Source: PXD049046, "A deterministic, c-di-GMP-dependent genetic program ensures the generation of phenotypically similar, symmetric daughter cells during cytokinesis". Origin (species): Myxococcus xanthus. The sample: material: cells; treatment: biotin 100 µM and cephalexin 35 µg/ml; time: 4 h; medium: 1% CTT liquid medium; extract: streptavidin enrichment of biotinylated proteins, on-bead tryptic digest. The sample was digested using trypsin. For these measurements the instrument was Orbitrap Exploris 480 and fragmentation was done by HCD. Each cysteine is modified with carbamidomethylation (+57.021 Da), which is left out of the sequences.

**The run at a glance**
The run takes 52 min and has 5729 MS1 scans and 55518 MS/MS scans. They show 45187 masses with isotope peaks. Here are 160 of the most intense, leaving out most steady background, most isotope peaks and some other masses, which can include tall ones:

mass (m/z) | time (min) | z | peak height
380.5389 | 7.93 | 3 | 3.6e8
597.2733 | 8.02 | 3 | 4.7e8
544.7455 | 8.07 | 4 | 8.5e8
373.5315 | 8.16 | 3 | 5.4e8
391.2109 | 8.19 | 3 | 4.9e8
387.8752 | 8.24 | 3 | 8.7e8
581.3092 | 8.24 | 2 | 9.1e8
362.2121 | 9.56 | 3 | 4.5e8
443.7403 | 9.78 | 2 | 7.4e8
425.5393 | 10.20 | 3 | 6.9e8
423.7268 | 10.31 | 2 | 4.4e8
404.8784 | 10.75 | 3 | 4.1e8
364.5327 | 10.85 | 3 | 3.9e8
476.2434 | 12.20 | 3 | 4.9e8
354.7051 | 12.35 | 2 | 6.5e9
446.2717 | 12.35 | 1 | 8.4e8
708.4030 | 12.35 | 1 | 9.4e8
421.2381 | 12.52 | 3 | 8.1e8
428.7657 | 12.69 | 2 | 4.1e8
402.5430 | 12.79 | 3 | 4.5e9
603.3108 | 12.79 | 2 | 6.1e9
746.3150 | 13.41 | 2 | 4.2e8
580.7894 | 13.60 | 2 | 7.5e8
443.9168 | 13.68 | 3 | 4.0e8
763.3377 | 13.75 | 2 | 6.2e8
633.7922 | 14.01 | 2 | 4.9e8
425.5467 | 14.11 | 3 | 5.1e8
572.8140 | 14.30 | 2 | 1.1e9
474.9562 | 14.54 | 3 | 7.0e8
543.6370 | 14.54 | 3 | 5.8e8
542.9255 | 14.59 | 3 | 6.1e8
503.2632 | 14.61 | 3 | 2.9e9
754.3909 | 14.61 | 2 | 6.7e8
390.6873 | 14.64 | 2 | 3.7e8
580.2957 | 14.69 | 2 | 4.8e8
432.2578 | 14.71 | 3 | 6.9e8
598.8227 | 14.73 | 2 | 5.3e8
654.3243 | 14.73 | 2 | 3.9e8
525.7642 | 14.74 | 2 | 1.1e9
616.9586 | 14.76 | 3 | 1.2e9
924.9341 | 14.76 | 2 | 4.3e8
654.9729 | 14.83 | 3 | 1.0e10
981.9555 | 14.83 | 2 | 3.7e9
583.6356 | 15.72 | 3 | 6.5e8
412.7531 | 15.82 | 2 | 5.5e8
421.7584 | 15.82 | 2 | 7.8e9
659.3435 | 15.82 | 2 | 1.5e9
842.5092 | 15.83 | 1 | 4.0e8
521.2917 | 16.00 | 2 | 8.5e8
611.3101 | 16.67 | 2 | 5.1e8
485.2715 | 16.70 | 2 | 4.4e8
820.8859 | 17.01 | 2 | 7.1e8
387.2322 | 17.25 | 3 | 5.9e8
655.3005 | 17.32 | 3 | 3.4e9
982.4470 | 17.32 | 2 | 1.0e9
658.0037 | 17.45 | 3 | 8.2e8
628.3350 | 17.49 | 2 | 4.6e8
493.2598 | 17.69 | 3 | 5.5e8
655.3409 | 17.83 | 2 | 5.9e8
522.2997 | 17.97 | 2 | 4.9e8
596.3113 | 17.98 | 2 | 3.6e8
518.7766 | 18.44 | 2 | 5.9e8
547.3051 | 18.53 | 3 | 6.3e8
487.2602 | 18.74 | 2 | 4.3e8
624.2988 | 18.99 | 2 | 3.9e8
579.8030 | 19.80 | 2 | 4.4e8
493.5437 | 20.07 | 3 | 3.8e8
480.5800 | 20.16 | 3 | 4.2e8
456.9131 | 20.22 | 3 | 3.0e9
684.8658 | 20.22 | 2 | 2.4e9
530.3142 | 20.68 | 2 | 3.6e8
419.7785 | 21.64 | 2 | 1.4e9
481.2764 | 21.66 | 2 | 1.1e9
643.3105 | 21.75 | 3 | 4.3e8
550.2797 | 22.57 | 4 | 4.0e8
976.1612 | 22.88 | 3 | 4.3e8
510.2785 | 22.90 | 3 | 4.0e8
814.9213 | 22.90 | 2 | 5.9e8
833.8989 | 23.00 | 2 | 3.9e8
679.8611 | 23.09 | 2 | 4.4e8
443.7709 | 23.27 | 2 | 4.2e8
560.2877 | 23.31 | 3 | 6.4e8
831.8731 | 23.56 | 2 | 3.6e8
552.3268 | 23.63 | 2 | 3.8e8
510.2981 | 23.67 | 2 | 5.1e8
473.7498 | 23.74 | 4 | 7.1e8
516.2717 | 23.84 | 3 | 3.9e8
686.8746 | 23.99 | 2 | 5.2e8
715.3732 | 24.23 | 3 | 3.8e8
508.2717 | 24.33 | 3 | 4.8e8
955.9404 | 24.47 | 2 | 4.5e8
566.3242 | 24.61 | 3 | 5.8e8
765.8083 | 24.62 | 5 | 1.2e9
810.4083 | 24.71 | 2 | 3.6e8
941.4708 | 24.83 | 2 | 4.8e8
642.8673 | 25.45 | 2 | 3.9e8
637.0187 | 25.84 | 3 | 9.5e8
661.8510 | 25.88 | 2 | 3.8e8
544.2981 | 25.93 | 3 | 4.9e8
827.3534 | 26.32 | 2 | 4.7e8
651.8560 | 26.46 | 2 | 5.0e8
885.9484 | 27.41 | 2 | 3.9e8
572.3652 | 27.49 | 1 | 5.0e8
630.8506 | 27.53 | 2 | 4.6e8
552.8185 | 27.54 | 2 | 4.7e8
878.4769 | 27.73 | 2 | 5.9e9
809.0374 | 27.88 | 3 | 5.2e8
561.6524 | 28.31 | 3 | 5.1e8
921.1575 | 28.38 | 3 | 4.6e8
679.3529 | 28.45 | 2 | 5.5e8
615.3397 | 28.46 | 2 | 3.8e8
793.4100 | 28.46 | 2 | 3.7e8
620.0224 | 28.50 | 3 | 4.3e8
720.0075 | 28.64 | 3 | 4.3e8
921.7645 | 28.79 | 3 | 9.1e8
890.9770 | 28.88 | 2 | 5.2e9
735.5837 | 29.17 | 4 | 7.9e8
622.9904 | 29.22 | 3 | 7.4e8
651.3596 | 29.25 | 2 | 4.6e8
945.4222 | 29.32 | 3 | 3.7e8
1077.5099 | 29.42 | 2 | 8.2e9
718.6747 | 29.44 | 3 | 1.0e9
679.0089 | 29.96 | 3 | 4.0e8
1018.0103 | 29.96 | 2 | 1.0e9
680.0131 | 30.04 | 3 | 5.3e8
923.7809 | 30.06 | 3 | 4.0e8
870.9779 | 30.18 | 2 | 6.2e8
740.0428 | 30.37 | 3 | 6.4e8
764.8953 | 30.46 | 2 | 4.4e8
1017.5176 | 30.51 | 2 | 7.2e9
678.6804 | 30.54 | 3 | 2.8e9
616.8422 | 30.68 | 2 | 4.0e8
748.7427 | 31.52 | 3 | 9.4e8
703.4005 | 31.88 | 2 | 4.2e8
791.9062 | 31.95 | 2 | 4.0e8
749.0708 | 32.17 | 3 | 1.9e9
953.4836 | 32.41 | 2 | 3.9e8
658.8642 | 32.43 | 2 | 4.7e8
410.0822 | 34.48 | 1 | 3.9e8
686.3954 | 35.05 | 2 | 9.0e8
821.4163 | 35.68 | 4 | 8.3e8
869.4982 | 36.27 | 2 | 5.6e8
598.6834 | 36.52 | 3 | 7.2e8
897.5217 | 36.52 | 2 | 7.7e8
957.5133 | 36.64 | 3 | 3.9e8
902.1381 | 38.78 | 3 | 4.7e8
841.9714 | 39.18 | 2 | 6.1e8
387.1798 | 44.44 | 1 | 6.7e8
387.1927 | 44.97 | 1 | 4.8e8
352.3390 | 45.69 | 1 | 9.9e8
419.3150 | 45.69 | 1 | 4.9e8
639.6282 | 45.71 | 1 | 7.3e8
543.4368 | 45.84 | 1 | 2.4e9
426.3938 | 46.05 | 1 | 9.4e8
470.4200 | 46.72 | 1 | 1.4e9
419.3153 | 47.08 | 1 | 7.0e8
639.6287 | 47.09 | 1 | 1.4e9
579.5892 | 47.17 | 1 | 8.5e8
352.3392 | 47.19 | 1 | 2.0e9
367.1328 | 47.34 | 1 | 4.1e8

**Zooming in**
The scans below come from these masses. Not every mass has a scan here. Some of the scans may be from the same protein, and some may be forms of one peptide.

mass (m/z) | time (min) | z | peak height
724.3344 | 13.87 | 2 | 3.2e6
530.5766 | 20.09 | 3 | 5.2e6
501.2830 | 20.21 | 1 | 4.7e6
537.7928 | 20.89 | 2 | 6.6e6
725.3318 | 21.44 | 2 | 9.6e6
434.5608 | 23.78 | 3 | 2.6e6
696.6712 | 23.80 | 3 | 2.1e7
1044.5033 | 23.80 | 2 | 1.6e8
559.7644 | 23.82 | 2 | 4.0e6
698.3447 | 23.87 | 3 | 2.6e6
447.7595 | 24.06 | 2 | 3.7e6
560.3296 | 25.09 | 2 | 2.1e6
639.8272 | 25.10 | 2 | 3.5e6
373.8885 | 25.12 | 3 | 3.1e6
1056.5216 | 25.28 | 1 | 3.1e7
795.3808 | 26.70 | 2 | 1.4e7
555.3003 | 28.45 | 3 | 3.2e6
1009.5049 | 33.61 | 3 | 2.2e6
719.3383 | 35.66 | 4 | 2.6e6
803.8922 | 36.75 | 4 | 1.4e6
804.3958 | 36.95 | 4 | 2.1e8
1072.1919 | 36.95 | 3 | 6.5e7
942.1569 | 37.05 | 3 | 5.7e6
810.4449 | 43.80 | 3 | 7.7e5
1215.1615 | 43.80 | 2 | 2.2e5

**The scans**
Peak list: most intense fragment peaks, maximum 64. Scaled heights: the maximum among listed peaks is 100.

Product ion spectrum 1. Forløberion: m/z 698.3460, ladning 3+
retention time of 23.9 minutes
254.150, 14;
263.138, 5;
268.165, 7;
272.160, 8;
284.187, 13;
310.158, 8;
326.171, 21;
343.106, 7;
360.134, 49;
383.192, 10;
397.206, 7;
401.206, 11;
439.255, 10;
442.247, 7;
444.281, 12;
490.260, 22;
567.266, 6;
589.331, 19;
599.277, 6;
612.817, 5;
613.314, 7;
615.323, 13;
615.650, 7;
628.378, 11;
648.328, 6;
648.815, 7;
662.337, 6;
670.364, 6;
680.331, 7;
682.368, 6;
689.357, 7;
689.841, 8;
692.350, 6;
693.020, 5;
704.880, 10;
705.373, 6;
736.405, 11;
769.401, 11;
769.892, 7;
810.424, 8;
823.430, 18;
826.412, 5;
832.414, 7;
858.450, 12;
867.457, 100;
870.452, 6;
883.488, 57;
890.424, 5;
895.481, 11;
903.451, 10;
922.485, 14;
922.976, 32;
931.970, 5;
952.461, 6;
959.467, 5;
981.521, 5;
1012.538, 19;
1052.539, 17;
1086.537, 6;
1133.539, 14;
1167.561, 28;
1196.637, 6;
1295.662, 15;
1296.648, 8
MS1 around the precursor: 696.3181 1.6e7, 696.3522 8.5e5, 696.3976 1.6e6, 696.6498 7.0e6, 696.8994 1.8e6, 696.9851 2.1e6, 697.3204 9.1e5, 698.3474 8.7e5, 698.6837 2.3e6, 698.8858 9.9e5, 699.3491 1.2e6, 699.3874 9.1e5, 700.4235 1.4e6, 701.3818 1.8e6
Top candidate: CAQPVELKDGATSFVSLDR
Conf.: 0.99
Runners-up: none in contention
From: 5'-nucleotidase family protein (MXAN_2470, Q1D9I3)
Peaks accounted for: int PVE = 326.171, b3-NH3 = 343.106, b3 = 360.134, int PVEL = 439.255, y4 = 490.260, y5 = 589.331, y12++ = 648.328, precursor-H2O+++ = 692.350, y13++ = 704.880, y6 = 736.405, y14++ = 769.401, y15-NH3++ = 810.424, y7 = 823.430, y16-H2O++ = 858.450, y16++ = 867.457, y17-H2O++ = 922.485, y17-NH3++ = 922.976, y10 = 1052.539, y11 = 1167.561, y12 = 1295.662

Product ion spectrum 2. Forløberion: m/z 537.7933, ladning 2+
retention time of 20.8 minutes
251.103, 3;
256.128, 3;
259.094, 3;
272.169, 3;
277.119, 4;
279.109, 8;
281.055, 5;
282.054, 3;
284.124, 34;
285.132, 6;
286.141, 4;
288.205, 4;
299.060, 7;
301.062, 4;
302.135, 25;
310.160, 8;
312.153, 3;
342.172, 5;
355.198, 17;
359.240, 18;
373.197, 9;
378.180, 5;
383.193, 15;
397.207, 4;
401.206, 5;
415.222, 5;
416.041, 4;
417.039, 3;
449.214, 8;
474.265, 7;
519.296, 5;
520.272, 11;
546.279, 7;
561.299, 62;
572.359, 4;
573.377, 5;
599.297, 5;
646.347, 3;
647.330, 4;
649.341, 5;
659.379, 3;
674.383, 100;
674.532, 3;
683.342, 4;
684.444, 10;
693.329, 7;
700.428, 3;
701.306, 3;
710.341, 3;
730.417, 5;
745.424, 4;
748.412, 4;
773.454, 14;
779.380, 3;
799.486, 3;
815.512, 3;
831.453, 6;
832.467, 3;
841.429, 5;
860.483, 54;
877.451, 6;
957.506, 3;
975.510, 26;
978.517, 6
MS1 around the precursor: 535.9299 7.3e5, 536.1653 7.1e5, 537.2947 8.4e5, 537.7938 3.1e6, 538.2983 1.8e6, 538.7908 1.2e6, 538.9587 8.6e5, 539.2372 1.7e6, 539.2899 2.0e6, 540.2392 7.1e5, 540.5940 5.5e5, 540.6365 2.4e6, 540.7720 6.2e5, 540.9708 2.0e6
Top candidate: VDSVISDALR
Conf.: 0.99
Runners-up: none in contention
From: Histidine phosphatase (BHS09_30370, A0AAE6G4S1)
Peaks accounted for: b3-H2O = 284.124, y2 = 288.205, b3 = 302.135, y3 = 359.240, b4-H2O = 383.193, b4 = 401.206, int DSVI = 415.222, y4 = 474.265, y5 = 561.299, y6 = 674.383, y7 = 773.454, y8 = 860.483, y9-H2O = 957.506, y9 = 975.510

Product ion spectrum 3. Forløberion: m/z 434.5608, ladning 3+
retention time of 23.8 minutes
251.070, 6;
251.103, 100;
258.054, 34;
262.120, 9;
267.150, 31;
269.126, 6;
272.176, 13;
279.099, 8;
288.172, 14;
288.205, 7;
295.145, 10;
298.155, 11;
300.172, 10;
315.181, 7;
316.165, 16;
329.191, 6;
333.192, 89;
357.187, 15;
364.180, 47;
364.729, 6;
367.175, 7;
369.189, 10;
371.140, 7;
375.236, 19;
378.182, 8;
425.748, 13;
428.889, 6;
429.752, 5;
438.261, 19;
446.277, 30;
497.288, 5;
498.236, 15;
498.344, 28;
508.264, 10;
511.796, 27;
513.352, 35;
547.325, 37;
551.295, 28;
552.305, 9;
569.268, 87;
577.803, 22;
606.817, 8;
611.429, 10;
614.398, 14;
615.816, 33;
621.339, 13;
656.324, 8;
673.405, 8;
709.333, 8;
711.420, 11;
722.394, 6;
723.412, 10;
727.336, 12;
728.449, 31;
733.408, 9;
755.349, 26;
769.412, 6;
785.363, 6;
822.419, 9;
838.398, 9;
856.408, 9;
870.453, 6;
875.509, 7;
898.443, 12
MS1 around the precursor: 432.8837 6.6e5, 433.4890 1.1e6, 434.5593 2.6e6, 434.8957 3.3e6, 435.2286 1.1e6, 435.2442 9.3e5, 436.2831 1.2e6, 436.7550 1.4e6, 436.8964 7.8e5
Top candidate: AERPDWTIWK
Conf.: 0.99
Runners-up: none in contention
From: Histidine phosphatase (BHS09_30370, A0AAE6G4S1)
Peaks accounted for: y2-H2O = 315.181, y2-NH3 = 316.165, a3 = 329.191, y2 = 333.192, b3 = 357.187, int RPD = 369.189, b6++ = 378.182, precursor-NH3+++ = 428.889, y3 = 446.277, y4 = 547.325, y8++ = 551.295, b5 = 569.268, y9-H2O++ = 606.817, y9++ = 615.816, y5 = 733.408, b6 = 755.349, b7-H2O = 838.398, b7 = 856.408

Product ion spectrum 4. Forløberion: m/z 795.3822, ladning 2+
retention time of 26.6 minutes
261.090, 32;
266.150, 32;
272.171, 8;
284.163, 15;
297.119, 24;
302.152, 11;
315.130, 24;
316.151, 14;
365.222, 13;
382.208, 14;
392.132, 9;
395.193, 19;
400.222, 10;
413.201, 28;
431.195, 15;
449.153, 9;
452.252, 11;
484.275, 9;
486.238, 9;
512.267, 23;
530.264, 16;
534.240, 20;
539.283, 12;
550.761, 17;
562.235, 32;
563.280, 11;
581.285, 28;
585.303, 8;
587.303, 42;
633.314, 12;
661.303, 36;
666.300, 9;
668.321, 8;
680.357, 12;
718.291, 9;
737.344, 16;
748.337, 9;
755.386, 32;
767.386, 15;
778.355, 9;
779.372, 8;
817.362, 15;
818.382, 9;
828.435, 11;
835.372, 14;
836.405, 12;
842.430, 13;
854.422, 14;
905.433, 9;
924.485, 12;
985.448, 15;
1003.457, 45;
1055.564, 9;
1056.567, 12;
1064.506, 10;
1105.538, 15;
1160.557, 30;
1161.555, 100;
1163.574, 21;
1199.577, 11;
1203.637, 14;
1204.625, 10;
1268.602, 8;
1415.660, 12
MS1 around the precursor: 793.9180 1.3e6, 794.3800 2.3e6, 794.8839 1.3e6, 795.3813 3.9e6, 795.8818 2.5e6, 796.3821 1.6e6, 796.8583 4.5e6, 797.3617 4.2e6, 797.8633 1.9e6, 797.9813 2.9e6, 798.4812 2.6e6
Top candidate: MEMGLVSSPAPVSEVG
Conf.: 0.99
Runners-up: none in contention
From: PspA/IM30 family protein (HNV28_16250, A0A7Y4HL97)
Peaks accounted for: b2 = 261.090, int PAP = 266.150, int MGL = 302.152, int VSE = 316.151, b3 = 392.132, int PVSE = 413.201, int EMGL = 431.195, b4 = 449.153, int PAPVS = 452.252, int PVSEV = 512.267, a5 = 534.240, b5 = 562.235, y6 = 587.303, a6 = 633.314, b6 = 661.303, b7 = 748.337, y8 = 755.386, b8-H2O = 817.362, b8 = 835.372, y9 = 842.430, b10-H2O = 985.448, b10 = 1003.457, b12 = 1199.577, b13-H2O = 1268.602, b14 = 1415.660

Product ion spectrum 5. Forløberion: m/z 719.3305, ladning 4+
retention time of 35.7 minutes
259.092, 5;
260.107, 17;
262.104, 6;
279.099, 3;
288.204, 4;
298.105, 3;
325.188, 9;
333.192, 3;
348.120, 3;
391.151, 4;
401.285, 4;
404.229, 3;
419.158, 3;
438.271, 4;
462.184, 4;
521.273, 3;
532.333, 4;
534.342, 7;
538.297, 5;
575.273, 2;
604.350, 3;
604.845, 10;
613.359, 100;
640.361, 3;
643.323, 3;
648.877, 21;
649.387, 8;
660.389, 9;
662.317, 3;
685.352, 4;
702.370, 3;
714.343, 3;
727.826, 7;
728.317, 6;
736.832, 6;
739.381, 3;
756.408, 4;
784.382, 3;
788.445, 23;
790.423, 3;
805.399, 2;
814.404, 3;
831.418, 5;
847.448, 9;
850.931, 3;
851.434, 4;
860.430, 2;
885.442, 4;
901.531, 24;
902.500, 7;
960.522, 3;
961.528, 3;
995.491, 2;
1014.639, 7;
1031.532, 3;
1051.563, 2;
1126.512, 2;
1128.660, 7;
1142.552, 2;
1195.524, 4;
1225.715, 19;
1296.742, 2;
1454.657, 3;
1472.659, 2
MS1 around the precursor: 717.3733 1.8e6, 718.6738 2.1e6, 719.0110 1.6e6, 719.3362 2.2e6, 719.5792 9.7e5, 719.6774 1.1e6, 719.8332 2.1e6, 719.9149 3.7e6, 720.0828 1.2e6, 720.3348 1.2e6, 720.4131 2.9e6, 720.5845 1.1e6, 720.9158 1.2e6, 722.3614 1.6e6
Top candidate: MQMALESVDHTAASIEEEAEKIQANE
Conf.: 0.90
Runners-up: none in contention
From: PspA/IM30 family protein (HNV28_16250, A0A7Y4HL97)
Peaks accounted for: b2 = 260.107, y2 = 262.104, b3 = 391.151, b4 = 462.184, b5 = 575.273, y18+++ = 662.317, y6-NH3 = 685.352, y6 = 702.370, b14-H2O++ = 727.826, b14-NH3++ = 728.317, b14++ = 736.832, y7-NH3 = 814.404, y7 = 831.418, y8-NH3 = 885.442, y10-H2O = 1142.552, b14-H2O = 1454.657, b14 = 1472.659

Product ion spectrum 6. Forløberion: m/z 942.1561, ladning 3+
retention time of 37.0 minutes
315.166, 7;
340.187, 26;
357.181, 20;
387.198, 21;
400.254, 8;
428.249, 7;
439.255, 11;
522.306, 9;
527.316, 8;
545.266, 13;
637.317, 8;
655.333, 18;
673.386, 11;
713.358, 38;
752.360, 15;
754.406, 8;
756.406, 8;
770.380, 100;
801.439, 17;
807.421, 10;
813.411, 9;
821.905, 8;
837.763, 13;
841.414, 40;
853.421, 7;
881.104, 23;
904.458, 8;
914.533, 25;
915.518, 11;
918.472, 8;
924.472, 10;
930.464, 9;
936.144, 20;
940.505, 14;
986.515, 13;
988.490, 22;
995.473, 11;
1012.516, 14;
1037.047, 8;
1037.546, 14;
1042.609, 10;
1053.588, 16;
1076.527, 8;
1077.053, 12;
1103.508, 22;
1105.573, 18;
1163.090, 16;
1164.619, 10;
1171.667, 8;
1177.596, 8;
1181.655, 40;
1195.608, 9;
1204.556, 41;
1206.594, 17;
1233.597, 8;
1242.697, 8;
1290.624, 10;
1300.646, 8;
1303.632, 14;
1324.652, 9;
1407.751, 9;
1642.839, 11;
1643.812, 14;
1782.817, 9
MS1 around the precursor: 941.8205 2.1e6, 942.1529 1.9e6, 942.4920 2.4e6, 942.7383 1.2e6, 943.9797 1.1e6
Top candidate: ALESVDHTAASIEEEAEKIQANELVK
Conf.: 0.90
Runners-up: none in contention
From: PspA/IM30 family protein (HNV28_16250, A0A7Y4HL97)
Peaks accounted for: int NEL = 357.181, y6 = 673.386, b7 = 752.360, y7 = 801.439, y23+++ = 837.763, b8 = 853.421, y8 = 914.533, y25+++ = 918.472, precursor-H2O+++ = 936.144, y18++ = 986.515, b10 = 995.473, y19++ = 1037.047, y19++ isotope = 1037.546, y9 = 1042.609, b20++ = 1076.527, b21-NH3++ = 1103.508, y20++ = 1105.573, y21++ = 1163.090, y10 = 1171.667, b12-H2O = 1177.596, b12 = 1195.608, b23++ = 1233.597, y11 = 1242.697, b13 = 1324.652, b17 = 1782.817
Probable co-eluting peptide: GISGIVDQGLLQPELVTDFAGPAGTPDR (3+, m/z 941.82): b4 = 315.166, y3 = 387.198, b5 = 428.249, y5 = 545.266, y7 = 713.358, y8 = 770.380, y9 = 841.414, y10 = 988.490, b12 = 1181.655, y12 = 1204.556, y13 = 1303.632, b14 = 1407.751

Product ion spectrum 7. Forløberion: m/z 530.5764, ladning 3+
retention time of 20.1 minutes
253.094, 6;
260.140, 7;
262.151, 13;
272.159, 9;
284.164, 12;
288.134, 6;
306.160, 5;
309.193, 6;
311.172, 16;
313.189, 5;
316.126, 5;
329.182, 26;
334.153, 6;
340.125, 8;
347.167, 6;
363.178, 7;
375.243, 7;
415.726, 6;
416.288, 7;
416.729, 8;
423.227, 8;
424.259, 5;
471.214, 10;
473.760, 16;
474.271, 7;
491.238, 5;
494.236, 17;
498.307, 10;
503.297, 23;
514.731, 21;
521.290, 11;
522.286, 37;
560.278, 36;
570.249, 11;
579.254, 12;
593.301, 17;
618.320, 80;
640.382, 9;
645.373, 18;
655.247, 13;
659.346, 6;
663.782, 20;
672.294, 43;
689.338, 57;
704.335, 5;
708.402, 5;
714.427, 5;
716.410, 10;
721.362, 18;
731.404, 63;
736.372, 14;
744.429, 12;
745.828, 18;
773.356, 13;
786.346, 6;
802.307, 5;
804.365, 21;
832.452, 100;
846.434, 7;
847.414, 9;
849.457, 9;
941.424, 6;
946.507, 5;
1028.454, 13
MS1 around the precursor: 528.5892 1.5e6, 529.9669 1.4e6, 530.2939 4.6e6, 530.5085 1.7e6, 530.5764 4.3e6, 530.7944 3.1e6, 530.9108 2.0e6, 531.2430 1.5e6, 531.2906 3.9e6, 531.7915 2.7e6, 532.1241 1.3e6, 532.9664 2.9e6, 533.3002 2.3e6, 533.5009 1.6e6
Top candidate: VFWESHDPTQGMR
Conf.: 0.99
Runners-up: none in contention
From: Peptide methionine sulfoxide reductase MsrA (msrA, Q1CWQ0)
Peaks accounted for: y5-NH3++ = 288.134, y2 = 306.160, int SHD = 340.125, y3 = 363.178, y8++ = 471.214, y4 = 491.238, y9++ = 514.731, y10-H2O++ = 570.249, y10++ = 579.254, y11-NH3++ = 663.782, y11++ = 672.294, y6 = 689.338, y12++ = 745.828, b6 = 786.346, y7 = 804.365, y8 = 941.424, y9 = 1028.454
Probable co-eluting peptide: GGITLDQLSR (2+, m/z 530.29): y2 = 262.151, b4 = 329.182, y5 = 618.320, y6 = 731.404, y7 = 832.452

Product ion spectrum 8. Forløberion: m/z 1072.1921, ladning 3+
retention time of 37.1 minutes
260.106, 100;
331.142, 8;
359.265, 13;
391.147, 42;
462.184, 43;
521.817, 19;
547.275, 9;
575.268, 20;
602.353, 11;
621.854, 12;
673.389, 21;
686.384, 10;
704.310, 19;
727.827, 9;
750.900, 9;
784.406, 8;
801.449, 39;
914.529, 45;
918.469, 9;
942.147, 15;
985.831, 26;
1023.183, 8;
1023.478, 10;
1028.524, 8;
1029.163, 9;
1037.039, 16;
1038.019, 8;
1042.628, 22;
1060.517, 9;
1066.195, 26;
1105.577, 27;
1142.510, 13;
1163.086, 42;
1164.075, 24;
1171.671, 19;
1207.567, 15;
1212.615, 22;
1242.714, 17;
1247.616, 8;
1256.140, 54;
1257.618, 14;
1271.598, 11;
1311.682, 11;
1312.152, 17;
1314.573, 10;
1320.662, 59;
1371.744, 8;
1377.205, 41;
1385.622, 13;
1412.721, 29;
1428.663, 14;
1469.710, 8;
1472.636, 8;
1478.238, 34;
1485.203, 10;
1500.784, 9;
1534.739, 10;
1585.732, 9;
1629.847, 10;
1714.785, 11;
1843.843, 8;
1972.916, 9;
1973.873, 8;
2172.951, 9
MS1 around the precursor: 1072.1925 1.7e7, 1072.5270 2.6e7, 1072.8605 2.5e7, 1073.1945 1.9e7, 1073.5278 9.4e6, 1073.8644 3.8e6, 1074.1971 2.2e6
Against scan 5, the neutral mass is about 340.26 Da heavier. The peaks in common include that scan's b2, b3, b4, b5 and b14. Moved by the same mass: scan 5's y2 to 602.353 (y5 here), y6 to 1042.628 (y9 here), y7 to 1171.671 (y10 here).
Top candidate: MQMALESVDHTAASIEEEAEKIQANELVK
Conf.: 0.99
Runners-up: none in contention
From: PspA/IM30 family protein (HNV28_16250, A0A7Y4HL97)
Peaks accounted for: b2 = 260.106, int QMA = 331.142, y3 = 359.265, b3 = 391.147, b4 = 462.184, y9++ = 521.817, a5 = 547.275, b5 = 575.268, y5 = 602.353, y11++ = 621.854, y6 = 673.389, y12++ = 686.384, b6 = 704.310, b14-H2O++ = 727.827, y13++ = 750.900, y7-NH3 = 784.406, y7 = 801.449, y8 = 914.529, y26+++ = 942.147, y27+++ = 985.831, y19-NH3++ = 1028.524, y19++ = 1037.039, y9 = 1042.628, precursor-H2O+++ = 1066.195, y20++ = 1105.577, b10 = 1142.510, y21++ = 1163.086, y10 = 1171.671, b22++ = 1207.567, y22++ = 1212.615, y11 = 1242.714, y23-NH3++ = 1247.616, y23++ = 1256.140, b23++ = 1271.598, y24-NH3++ = 1312.152, b12 = 1314.573, y24++ = 1320.662, y12 = 1371.744, y25++ = 1377.205, b13 = 1385.622, y26++ = 1412.721, b26++ = 1428.663, y27-NH3++ = 1469.710, b14 = 1472.636, y27++ = 1478.238, b27++ = 1485.203, y13 = 1500.784, b28++ = 1534.739, b15 = 1585.732, y14 = 1629.847, b16 = 1714.785, b17 = 1843.843, b20 = 2172.951

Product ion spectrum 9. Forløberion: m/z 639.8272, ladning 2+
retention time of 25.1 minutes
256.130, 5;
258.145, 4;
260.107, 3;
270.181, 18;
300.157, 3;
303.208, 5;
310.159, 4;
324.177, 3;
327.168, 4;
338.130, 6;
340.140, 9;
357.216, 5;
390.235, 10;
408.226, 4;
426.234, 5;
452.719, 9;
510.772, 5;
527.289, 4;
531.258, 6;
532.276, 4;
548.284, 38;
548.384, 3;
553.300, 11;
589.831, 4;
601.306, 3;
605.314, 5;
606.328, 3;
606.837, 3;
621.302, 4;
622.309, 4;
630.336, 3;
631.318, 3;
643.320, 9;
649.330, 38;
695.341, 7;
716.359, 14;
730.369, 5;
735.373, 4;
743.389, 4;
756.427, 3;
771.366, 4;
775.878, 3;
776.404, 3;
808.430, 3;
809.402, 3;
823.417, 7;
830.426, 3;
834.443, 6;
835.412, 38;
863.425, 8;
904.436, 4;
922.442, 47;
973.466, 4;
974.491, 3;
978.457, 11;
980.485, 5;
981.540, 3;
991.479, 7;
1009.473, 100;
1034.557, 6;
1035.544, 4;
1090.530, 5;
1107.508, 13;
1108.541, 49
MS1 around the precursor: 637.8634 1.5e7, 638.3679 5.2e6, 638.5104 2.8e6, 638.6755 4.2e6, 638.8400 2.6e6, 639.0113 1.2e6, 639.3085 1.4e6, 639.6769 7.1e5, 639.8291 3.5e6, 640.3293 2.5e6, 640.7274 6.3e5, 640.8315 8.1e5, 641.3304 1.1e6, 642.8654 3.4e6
Top candidate: AVVSSWTPFER
Conf.: 0.99
Runners-up: none in contention
From: Ubiquinone biosynthesis protein UbiE (BHS09_14650, A0AAE6KSF5)
Peaks accounted for: b3 = 270.181, b4 = 357.216, b5-H2O = 426.234, y7-H2O++ = 452.719, y4-NH3 = 531.258, y4 = 548.284, precursor-NH3++ = 631.318, y5 = 649.330, y6 = 835.412, y7-H2O = 904.436, y7 = 922.442, y8 = 1009.473, y9-H2O = 1090.530, y9 = 1108.541

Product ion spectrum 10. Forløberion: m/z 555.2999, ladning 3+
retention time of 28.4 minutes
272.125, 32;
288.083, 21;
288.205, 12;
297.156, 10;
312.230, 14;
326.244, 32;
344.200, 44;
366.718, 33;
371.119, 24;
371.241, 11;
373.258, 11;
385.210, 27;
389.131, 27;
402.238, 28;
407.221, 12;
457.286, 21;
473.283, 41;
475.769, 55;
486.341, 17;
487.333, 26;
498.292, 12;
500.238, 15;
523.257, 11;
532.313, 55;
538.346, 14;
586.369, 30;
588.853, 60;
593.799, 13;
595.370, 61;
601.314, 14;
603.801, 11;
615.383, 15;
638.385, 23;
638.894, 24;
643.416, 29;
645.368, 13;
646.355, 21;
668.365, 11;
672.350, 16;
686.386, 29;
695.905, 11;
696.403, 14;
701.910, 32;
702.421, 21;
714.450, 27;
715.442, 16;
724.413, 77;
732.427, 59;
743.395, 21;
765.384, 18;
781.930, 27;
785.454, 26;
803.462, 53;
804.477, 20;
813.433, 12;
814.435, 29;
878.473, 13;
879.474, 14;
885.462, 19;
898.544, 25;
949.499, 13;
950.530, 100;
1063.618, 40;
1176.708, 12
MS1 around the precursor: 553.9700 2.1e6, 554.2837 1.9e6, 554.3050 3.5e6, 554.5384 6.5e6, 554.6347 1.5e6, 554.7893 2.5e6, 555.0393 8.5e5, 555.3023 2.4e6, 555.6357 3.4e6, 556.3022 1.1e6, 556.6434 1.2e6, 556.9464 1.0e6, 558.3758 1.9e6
Top candidate: TDGDVLIFAHGHLLR
Conf.: 0.99
Runners-up: none in contention
From: Histidine phosphatase (BHS09_30370, A0AAE6G4S1)
Peaks accounted for: int GDV = 272.125, int DGD = 288.083, y2 = 288.205, int VLI = 326.244, y6++ = 366.718, b4-H2O = 371.119, int GDVL = 385.210, b4 = 389.131, y7++ = 402.238, y8++ = 475.769, y9++ = 532.313, y4 = 538.346, y10++ = 588.853, y5 = 595.370, y11++ = 638.385, y12++ = 695.905, y12++ isotope = 696.403, y13++ = 724.413, y6 = 732.427, y14++ = 781.930, y7 = 803.462, y8 = 950.530, y9 = 1063.618, y10 = 1176.708

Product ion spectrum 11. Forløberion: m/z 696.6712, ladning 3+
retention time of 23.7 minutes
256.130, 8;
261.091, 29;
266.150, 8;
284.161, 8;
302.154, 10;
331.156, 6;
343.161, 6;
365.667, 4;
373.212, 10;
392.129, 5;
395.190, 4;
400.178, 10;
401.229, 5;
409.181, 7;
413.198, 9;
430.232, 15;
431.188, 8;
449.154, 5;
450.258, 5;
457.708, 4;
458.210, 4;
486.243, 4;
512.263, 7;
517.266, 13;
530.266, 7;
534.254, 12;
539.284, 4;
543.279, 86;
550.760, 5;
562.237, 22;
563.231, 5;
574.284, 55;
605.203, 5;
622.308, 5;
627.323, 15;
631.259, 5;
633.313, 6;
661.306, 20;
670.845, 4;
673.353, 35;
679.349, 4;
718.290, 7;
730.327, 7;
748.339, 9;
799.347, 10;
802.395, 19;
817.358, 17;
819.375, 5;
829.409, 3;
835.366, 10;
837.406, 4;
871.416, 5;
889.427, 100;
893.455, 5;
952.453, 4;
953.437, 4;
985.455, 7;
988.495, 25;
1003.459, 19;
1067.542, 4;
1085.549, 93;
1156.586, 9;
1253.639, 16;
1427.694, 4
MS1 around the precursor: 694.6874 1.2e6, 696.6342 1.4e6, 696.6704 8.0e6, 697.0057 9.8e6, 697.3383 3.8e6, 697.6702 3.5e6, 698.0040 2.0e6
Relative to scan 4, this peptide measures about 498.24 Da heavier. Recurring here: that scan's b2, b3, b4, b5, b6, b7, b8 and b10. Shifted by that mass: that scan's y6 to 1085.549 (y11 here), y8 to 1253.639 (y13 here).
Top candidate: MEMGLVSSPAPVSEVGSGPEK
Conf.: 0.99
Runners-up: none in contention
From: PspA/IM30 family protein (HNV28_16250, A0A7Y4HL97)
Peaks accounted for: int SPA = 256.130, b2 = 261.091, int PAP = 266.150, int PVS = 284.161, int MGL = 302.154, int SSPA = 343.161, y3 = 373.212, b3 = 392.129, y4 = 430.232, b4 = 449.154, y10-NH3++ = 486.243, y5 = 517.266, y11++ = 543.279, b5 = 562.237, y6 = 574.284, y13++ = 627.323, a6 = 633.313, b6 = 661.306, y14++ = 670.845, y7 = 673.353, b7-H2O = 730.327, b7 = 748.339, y8 = 802.395, b8-H2O = 817.358, b8 = 835.366, y9-H2O = 871.416, y9 = 889.427, b10-H2O = 985.455, y10 = 988.495, b10 = 1003.459, y11-H2O = 1067.542, y11 = 1085.549, y12 = 1156.586, y13 = 1253.639, y15 = 1427.694

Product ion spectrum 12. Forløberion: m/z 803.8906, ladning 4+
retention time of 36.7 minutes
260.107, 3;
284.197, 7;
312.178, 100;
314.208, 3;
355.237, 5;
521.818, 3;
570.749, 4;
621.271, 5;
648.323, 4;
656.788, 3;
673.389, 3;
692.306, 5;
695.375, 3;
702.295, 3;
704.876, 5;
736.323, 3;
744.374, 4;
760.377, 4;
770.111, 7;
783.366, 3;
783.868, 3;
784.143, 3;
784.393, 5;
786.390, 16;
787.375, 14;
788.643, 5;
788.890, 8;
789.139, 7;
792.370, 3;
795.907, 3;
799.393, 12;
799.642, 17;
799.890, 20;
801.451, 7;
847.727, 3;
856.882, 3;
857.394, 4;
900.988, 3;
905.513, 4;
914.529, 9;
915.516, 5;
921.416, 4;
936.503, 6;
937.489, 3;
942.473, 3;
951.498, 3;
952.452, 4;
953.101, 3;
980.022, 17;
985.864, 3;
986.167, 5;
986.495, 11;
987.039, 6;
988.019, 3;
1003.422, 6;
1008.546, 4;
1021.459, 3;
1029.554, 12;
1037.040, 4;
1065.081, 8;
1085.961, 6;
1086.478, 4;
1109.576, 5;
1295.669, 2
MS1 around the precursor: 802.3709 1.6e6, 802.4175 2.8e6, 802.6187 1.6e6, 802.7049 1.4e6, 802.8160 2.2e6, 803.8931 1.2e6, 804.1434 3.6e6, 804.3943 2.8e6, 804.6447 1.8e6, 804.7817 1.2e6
Top candidate: MQM[Oxidation]ALES[Dehydrated]VDHTAASIEEEAEKIQANELVK
Conf.: 0.30
Runners-up: MQM[Oxidation]ALE[Dehydrated]SVDHTAASIEEEAEKIQANELVK (confidence 0.25); MQM[Oxidation]ALESVD[Dehydrated]HTAASIEEEAEKIQANELVK (confidence 0.25)
From: PspA/IM30 family protein (HNV28_16250, A0A7Y4HL97), if the peptide is right
Fragments explained for the leading candidate: b2 = 260.107, y9++ = 521.818, b10++ = 570.749, b11++ = 621.271, b12++ = 656.788, y6 = 673.389, b13++ = 692.306, b6-H2O = 702.295, b15-H2O++ = 783.366, b15-H2O++ isotope = 783.868, b15++ = 792.370, precursor-H2O++++ = 799.393, precursor-NH3++++ = 799.642, precursor-NH3++++ isotope = 799.890, y7 = 801.451, b16++ = 856.882, y8 = 914.529, b17++ = 921.416, y17-NH3++ = 942.473, b9 = 1003.422, b19++ = 1021.459, y19++ = 1037.040, b20++ = 1085.961

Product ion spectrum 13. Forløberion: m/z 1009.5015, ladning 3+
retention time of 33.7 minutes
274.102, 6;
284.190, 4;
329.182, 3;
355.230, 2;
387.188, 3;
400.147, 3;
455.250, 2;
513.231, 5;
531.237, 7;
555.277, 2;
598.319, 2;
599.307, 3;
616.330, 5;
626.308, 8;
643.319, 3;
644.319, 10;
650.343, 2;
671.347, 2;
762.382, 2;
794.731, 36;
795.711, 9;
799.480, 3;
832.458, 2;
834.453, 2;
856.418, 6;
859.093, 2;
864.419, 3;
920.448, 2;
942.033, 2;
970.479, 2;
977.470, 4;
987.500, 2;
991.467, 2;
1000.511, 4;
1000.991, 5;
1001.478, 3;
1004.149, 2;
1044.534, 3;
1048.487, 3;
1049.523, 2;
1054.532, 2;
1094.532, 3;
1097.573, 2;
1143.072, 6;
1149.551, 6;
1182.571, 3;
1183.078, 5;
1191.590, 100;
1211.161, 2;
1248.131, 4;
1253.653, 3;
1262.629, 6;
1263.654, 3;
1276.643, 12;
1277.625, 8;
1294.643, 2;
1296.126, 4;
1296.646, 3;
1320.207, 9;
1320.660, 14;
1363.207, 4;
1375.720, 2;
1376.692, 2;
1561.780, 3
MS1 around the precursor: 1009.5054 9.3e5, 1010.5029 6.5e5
Top candidate: ASDLSGLPPTFIDVGGAETFRDEAVAYAR selected as M+1
Conf.: 0.90
Runners-up: none in contention
From: Lipase (BHS09_10390, A0AAE6FY08)
Peaks accounted for: b3 = 274.102, b4 = 387.188, b6-H2O = 513.231, b6 = 531.237, y10++ = 599.307, a7 = 616.330, b7-H2O = 626.308, b7 = 644.319, y7-NH3 = 762.382, y16++ = 856.418, y18++ = 970.479, y20++ = 1094.532, y21++ = 1143.072, y22-H2O++ = 1182.571, y22-NH3++ = 1183.078, y22++ = 1191.590, y23++ = 1248.131, y24++ = 1276.643, b13-H2O = 1296.646, y26++ = 1376.692

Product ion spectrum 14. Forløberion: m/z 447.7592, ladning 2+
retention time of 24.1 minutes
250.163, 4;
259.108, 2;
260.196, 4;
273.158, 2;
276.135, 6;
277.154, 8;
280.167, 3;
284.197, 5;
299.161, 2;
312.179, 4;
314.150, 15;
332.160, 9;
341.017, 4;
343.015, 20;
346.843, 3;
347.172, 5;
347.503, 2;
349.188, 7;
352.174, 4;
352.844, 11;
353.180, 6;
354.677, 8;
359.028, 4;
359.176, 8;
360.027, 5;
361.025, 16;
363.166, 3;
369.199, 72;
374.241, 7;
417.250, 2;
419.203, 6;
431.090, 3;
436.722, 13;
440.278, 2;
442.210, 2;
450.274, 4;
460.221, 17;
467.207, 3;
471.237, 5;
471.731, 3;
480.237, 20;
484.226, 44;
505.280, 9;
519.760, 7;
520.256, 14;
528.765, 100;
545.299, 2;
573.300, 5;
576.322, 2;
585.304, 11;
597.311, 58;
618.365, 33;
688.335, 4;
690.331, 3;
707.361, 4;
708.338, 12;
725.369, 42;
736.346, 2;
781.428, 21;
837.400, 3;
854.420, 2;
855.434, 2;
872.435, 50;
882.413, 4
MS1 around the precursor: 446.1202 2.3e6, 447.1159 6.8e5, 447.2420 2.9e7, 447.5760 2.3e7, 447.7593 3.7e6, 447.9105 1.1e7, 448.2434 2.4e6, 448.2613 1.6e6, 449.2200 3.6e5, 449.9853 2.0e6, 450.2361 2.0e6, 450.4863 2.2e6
Top candidate: IYLMNLK
Conf.: 0.90
Runners-up: none in contention
From: Response regulator (BHS09_30180, A0A4Y6D2A8)
Peaks accounted for: y2 = 260.196, b2 = 277.154, y3 = 374.241, y4 = 505.280, y5 = 618.365, y6 = 781.428
Probable co-eluting peptide: VALPSFQLDGHR (3+, m/z 447.24): b3 = 284.197, y2 = 312.179, y3 = 369.199, y4 = 484.226, y5 = 597.311, y6 = 725.369, y7 = 872.435

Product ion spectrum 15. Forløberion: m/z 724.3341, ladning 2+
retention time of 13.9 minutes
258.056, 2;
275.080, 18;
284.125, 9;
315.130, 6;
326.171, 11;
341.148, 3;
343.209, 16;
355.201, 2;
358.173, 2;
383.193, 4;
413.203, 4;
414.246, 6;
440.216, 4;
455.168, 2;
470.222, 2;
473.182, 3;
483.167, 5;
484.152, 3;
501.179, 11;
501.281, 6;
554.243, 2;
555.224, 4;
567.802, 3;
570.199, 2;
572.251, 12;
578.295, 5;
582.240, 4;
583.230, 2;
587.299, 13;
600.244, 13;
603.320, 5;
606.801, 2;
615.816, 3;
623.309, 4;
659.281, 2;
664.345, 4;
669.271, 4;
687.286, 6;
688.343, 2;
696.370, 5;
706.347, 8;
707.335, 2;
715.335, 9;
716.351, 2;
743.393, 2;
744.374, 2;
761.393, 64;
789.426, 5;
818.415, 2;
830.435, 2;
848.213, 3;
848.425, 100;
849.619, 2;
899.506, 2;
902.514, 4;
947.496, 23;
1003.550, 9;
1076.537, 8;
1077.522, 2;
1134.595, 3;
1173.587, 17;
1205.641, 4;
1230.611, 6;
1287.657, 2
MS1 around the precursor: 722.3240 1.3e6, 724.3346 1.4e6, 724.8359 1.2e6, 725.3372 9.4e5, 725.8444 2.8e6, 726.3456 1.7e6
Top candidate: CGGPEVSPYSAPAR
Conf.: 0.99
Runners-up: none in contention
From: Lipase (BHS09_10390, A0AAE6FY08)
Peaks accounted for: b3 = 275.080, int GPE = 284.125, int PEV = 326.171, int GGPE = 341.148, y3 = 343.209, int GPEV = 383.193, int PEVS = 413.203, y4 = 414.246, a5 = 473.182, b5-H2O = 483.167, b5 = 501.179, y5 = 501.281, a6 = 572.251, y11-H2O++ = 578.295, b6-H2O = 582.240, y11++ = 587.299, b6 = 600.244, y12-H2O++ = 606.801, y12++ = 615.816, a7 = 659.281, y6 = 664.345, b7-H2O = 669.271, b7 = 687.286, precursor-H2O++ = 715.335, y7-H2O = 743.393, y7-NH3 = 744.374, y7 = 761.393, y8 = 848.425, y9 = 947.496, y10 = 1076.537, y11 = 1173.587, y12 = 1230.611

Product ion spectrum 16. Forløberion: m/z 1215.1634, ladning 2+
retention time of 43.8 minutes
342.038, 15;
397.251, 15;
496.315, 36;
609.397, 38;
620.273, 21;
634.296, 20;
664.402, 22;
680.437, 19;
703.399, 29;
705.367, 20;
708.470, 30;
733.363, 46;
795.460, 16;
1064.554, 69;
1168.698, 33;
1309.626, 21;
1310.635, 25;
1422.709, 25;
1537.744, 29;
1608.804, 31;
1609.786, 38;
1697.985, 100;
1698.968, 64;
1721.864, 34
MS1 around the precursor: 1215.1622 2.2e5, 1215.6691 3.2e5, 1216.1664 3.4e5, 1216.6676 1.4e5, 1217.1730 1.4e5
Top candidate: LVPVSLVIADINMPGMDGITFVK
Conf.: 0.90
Runners-up: none in contention
From: Response regulator (BHS09_30180, A0A4Y6D2A8)
Peaks accounted for: b5 = 496.315, b6 = 609.397, y6 = 664.402, b7 = 708.470, y10 = 1064.554, y12 = 1309.626, y12 isotope = 1310.635, y13 = 1422.709, y14 = 1537.744, y15 = 1608.804, y16 = 1721.864

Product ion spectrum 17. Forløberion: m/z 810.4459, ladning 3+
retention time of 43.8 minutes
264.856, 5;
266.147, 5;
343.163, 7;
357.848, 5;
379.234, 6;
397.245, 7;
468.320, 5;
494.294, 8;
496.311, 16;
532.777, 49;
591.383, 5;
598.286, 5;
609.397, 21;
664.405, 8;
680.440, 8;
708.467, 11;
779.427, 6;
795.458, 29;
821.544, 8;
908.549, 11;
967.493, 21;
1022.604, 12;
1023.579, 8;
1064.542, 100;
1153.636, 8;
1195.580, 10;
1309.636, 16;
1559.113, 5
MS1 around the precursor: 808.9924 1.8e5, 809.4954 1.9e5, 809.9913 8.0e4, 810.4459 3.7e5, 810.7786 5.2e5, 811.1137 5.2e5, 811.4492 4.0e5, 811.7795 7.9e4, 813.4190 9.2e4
Same neutral mass as scan 16, in a different charge state and at about the same time. Shared peaks include scan 16's b5, b6, b7, y6, y10 and y12.
Top candidate: LVPVSLVIADINMPGMDGITFVK
Conf.: 0.99
Runners-up: none in contention
From: Response regulator (BHS09_30180, A0A4Y6D2A8)
Peaks accounted for: int DIN = 343.163, int PVSL = 397.245, a5 = 468.320, y4 = 494.294, b5 = 496.311, y10++ = 532.777, b6-H2O = 591.383, y11++ = 598.286, b6 = 609.397, y6 = 664.405, b7 = 708.467, y7 = 779.427, b8 = 821.544, y9 = 967.493, y10 = 1064.542, y11 = 1195.580, y12 = 1309.636

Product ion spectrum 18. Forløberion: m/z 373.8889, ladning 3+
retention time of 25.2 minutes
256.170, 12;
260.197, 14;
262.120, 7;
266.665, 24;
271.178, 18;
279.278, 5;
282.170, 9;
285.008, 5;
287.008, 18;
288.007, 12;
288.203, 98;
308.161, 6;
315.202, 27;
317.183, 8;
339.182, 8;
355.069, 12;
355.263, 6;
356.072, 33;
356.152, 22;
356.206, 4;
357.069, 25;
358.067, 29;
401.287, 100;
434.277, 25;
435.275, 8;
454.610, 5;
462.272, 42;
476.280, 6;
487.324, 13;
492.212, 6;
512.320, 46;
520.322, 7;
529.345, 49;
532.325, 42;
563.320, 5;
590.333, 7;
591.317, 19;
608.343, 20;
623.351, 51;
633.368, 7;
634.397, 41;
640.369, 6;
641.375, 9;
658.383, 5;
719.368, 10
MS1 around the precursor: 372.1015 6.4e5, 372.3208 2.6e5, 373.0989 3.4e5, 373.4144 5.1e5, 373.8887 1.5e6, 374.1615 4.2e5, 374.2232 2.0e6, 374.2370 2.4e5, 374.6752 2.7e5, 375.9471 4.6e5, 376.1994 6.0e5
Top candidate: KVSFEQLLR
Conf.: 0.99
Runners-up: none in contention
From: Peptide methionine sulfoxide reductase MsrA (msrA, Q1CWQ0)
Peaks accounted for: y2-NH3 = 271.178, y2 = 288.203, b3 = 315.202, y3 = 401.287, a4 = 434.277, b4 = 462.272, int SFEQ = 492.212, y4-NH3 = 512.320, y4 = 529.345, a5 = 563.320, b5 = 591.317, y5 = 658.383, b6 = 719.368

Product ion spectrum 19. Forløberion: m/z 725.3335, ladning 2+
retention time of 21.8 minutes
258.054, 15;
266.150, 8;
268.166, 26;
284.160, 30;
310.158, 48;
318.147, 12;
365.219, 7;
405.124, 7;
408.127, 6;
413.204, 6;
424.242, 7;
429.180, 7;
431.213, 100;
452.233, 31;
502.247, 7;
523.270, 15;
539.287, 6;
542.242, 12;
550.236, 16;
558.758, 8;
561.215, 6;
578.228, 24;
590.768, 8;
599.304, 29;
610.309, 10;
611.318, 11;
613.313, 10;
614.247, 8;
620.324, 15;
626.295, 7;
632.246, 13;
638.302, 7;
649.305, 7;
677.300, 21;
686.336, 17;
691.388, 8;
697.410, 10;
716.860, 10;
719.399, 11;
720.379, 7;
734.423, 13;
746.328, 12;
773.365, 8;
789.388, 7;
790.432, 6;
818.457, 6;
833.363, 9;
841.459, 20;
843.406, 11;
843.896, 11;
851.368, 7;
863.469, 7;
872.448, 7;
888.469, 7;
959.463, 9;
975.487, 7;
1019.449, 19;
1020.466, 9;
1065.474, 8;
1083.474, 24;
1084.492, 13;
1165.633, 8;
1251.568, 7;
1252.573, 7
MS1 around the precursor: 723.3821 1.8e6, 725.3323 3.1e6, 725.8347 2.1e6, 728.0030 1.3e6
Top candidate: MEM[Oxidation]GLVSSPAPVSE
Conf.: 0.55
Runners-up: M[Oxidation]EMGLVSSPAPVSE (confidence 0.40)
From: PspA/IM30 family protein (HNV28_16250, A0A7Y4HL97)
Fragments explained for the leading candidate: int PAP = 266.150, int APV = 268.166, int PVS = 284.160, int M[Oxidation]GL = 318.147, int PAPV = 365.219, b3 = 408.127, y4-H2O = 413.204, y4 = 431.213, y5 = 502.247, a5 = 550.236, b5 = 578.228, y6 = 599.304, a6 = 649.305, b6 = 677.300, y7 = 686.336, b7-H2O = 746.328, y8 = 773.365, b8-H2O = 833.363, b8 = 851.368, y9 = 872.448, b10 = 1019.449

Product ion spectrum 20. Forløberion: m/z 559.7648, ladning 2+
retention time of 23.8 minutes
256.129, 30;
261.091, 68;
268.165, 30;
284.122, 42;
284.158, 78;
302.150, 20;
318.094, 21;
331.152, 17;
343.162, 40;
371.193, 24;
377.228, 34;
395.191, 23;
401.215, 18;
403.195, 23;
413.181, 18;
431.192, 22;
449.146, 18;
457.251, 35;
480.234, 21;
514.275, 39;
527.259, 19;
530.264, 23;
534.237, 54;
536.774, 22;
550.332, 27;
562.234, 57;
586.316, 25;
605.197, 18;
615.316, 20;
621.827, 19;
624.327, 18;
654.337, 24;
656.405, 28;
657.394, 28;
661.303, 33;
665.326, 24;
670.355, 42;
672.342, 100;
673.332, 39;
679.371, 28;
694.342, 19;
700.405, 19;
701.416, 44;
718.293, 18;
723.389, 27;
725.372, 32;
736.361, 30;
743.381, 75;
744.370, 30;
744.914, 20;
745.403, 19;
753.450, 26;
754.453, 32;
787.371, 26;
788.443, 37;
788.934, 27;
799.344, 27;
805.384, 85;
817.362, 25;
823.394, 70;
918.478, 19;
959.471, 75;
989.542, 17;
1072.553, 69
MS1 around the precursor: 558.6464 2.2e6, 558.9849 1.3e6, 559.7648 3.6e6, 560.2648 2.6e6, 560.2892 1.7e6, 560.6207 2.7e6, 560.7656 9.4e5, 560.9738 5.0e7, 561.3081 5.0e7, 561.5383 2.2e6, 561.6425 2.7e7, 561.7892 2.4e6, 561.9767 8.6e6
Relative to scan 4, the neutral mass is about 471.23 Da lighter. Shared peaks include that scan's b2, b4, b5 and b6. Shifted by that mass: that scan's y8 to 284.158 (y3 here), y9 to 371.193 (y4 here).
Top candidate: MEMGLVSSPAP
Conf.: 0.90
Runners-up: none in contention
From: PspA/IM30 family protein (HNV28_16250, A0A7Y4HL97)
Peaks accounted for: b2 = 261.091, y3 = 284.158, y4 = 371.193, b4 = 449.146, a5 = 534.237, b5 = 562.234, b6 = 661.303, b8-H2O = 817.362

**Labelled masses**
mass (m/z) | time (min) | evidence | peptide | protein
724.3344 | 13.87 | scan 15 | CGGPEVSPYSAPAR | Lipase (A0AAE6FY08)
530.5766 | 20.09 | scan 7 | VFWESHDPTQGMR | msrA
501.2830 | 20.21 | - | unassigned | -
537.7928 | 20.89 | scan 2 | VDSVISDALR | Histidine phosphatase (A0AAE6G4S1)
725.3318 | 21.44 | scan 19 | MEM[Oxidation]GLVSSPAPVSE (site uncertain) | PspA/IM30 family protein (A0A7Y4HL97)
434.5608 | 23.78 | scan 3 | AERPDWTIWK | Histidine phosphatase (A0AAE6G4S1)
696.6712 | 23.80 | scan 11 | MEMGLVSSPAPVSEVGSGPEK | PspA/IM30 family protein (A0A7Y4HL97)
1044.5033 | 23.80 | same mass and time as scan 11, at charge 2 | MEMGLVSSPAPVSEVGSGPEK | PspA/IM30 family protein (A0A7Y4HL97)
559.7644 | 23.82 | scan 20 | MEMGLVSSPAP | PspA/IM30 family protein (A0A7Y4HL97)
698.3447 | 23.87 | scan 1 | CAQPVELKDGATSFVSLDR | 5'-nucleotidase family protein (Q1D9I3)
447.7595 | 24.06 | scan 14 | IYLMNLK | Response regulator (A0A4Y6D2A8)
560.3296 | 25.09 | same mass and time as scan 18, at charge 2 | KVSFEQLLR | msrA
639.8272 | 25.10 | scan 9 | AVVSSWTPFER | Ubiquinone biosynthesis protein UbiE (A0AAE6KSF5)
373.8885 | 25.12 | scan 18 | KVSFEQLLR | msrA
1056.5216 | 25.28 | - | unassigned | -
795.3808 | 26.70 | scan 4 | MEMGLVSSPAPVSEVG | PspA/IM30 family protein (A0A7Y4HL97)
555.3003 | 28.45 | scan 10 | TDGDVLIFAHGHLLR | Histidine phosphatase (A0AAE6G4S1)
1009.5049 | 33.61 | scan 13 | ASDLSGLPPTFIDVGGAETFRDEAVAYAR selected as M+1 | Lipase (A0AAE6FY08)
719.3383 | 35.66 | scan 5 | MQMALESVDHTAASIEEEAEKIQANE | PspA/IM30 family protein (A0A7Y4HL97)
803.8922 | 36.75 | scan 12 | MQM[Oxidation]ALES[Dehydrated]VDHTAASIEEEAEKIQANELVK (only a guess) | PspA/IM30 family protein (A0A7Y4HL97), if the peptide is right
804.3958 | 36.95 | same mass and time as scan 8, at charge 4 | MQMALESVDHTAASIEEEAEKIQANELVK | PspA/IM30 family protein (A0A7Y4HL97)
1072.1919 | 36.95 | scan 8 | MQMALESVDHTAASIEEEAEKIQANELVK | PspA/IM30 family protein (A0A7Y4HL97)
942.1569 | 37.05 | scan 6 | ALESVDHTAASIEEEAEKIQANELVK | PspA/IM30 family protein (A0A7Y4HL97)
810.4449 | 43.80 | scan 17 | LVPVSLVIADINMPGMDGITFVK | Response regulator (A0A4Y6D2A8)
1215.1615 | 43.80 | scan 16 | LVPVSLVIADINMPGMDGITFVK | Response regulator (A0A4Y6D2A8)

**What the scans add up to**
- Scans 2, 3 and 10: 3 peptides of Histidine phosphatase (BHS09_30370, A0AAE6G4S1). These scans cover residues 100-109 and 125-149 of its 198 residues.
- Scans 4, 5, 6, 8, 11, 19 and 20: 7 peptides of PspA/IM30 family protein (HNV28_16250, A0A7Y4HL97). These scans cover residues 184-212 and 216-236 of its 245 residues. Scan 12 may belong here too.
- Scans 7 and 18: 2 peptides of Peptide methionine sulfoxide reductase MsrA (msrA, Q1CWQ0). These scans cover residues 108-129 of its 218 residues.
- Scans 13 and 15: 2 peptides of Lipase (BHS09_10390, A0AAE6FY08). These scans cover residues 230-272 of its 328 residues.
- Scans 14, 16 and 17: 2 peptides of Response regulator (BHS09_30180, A0A4Y6D2A8). These scans cover residues 23-29 and 47-69 of its 128 residues.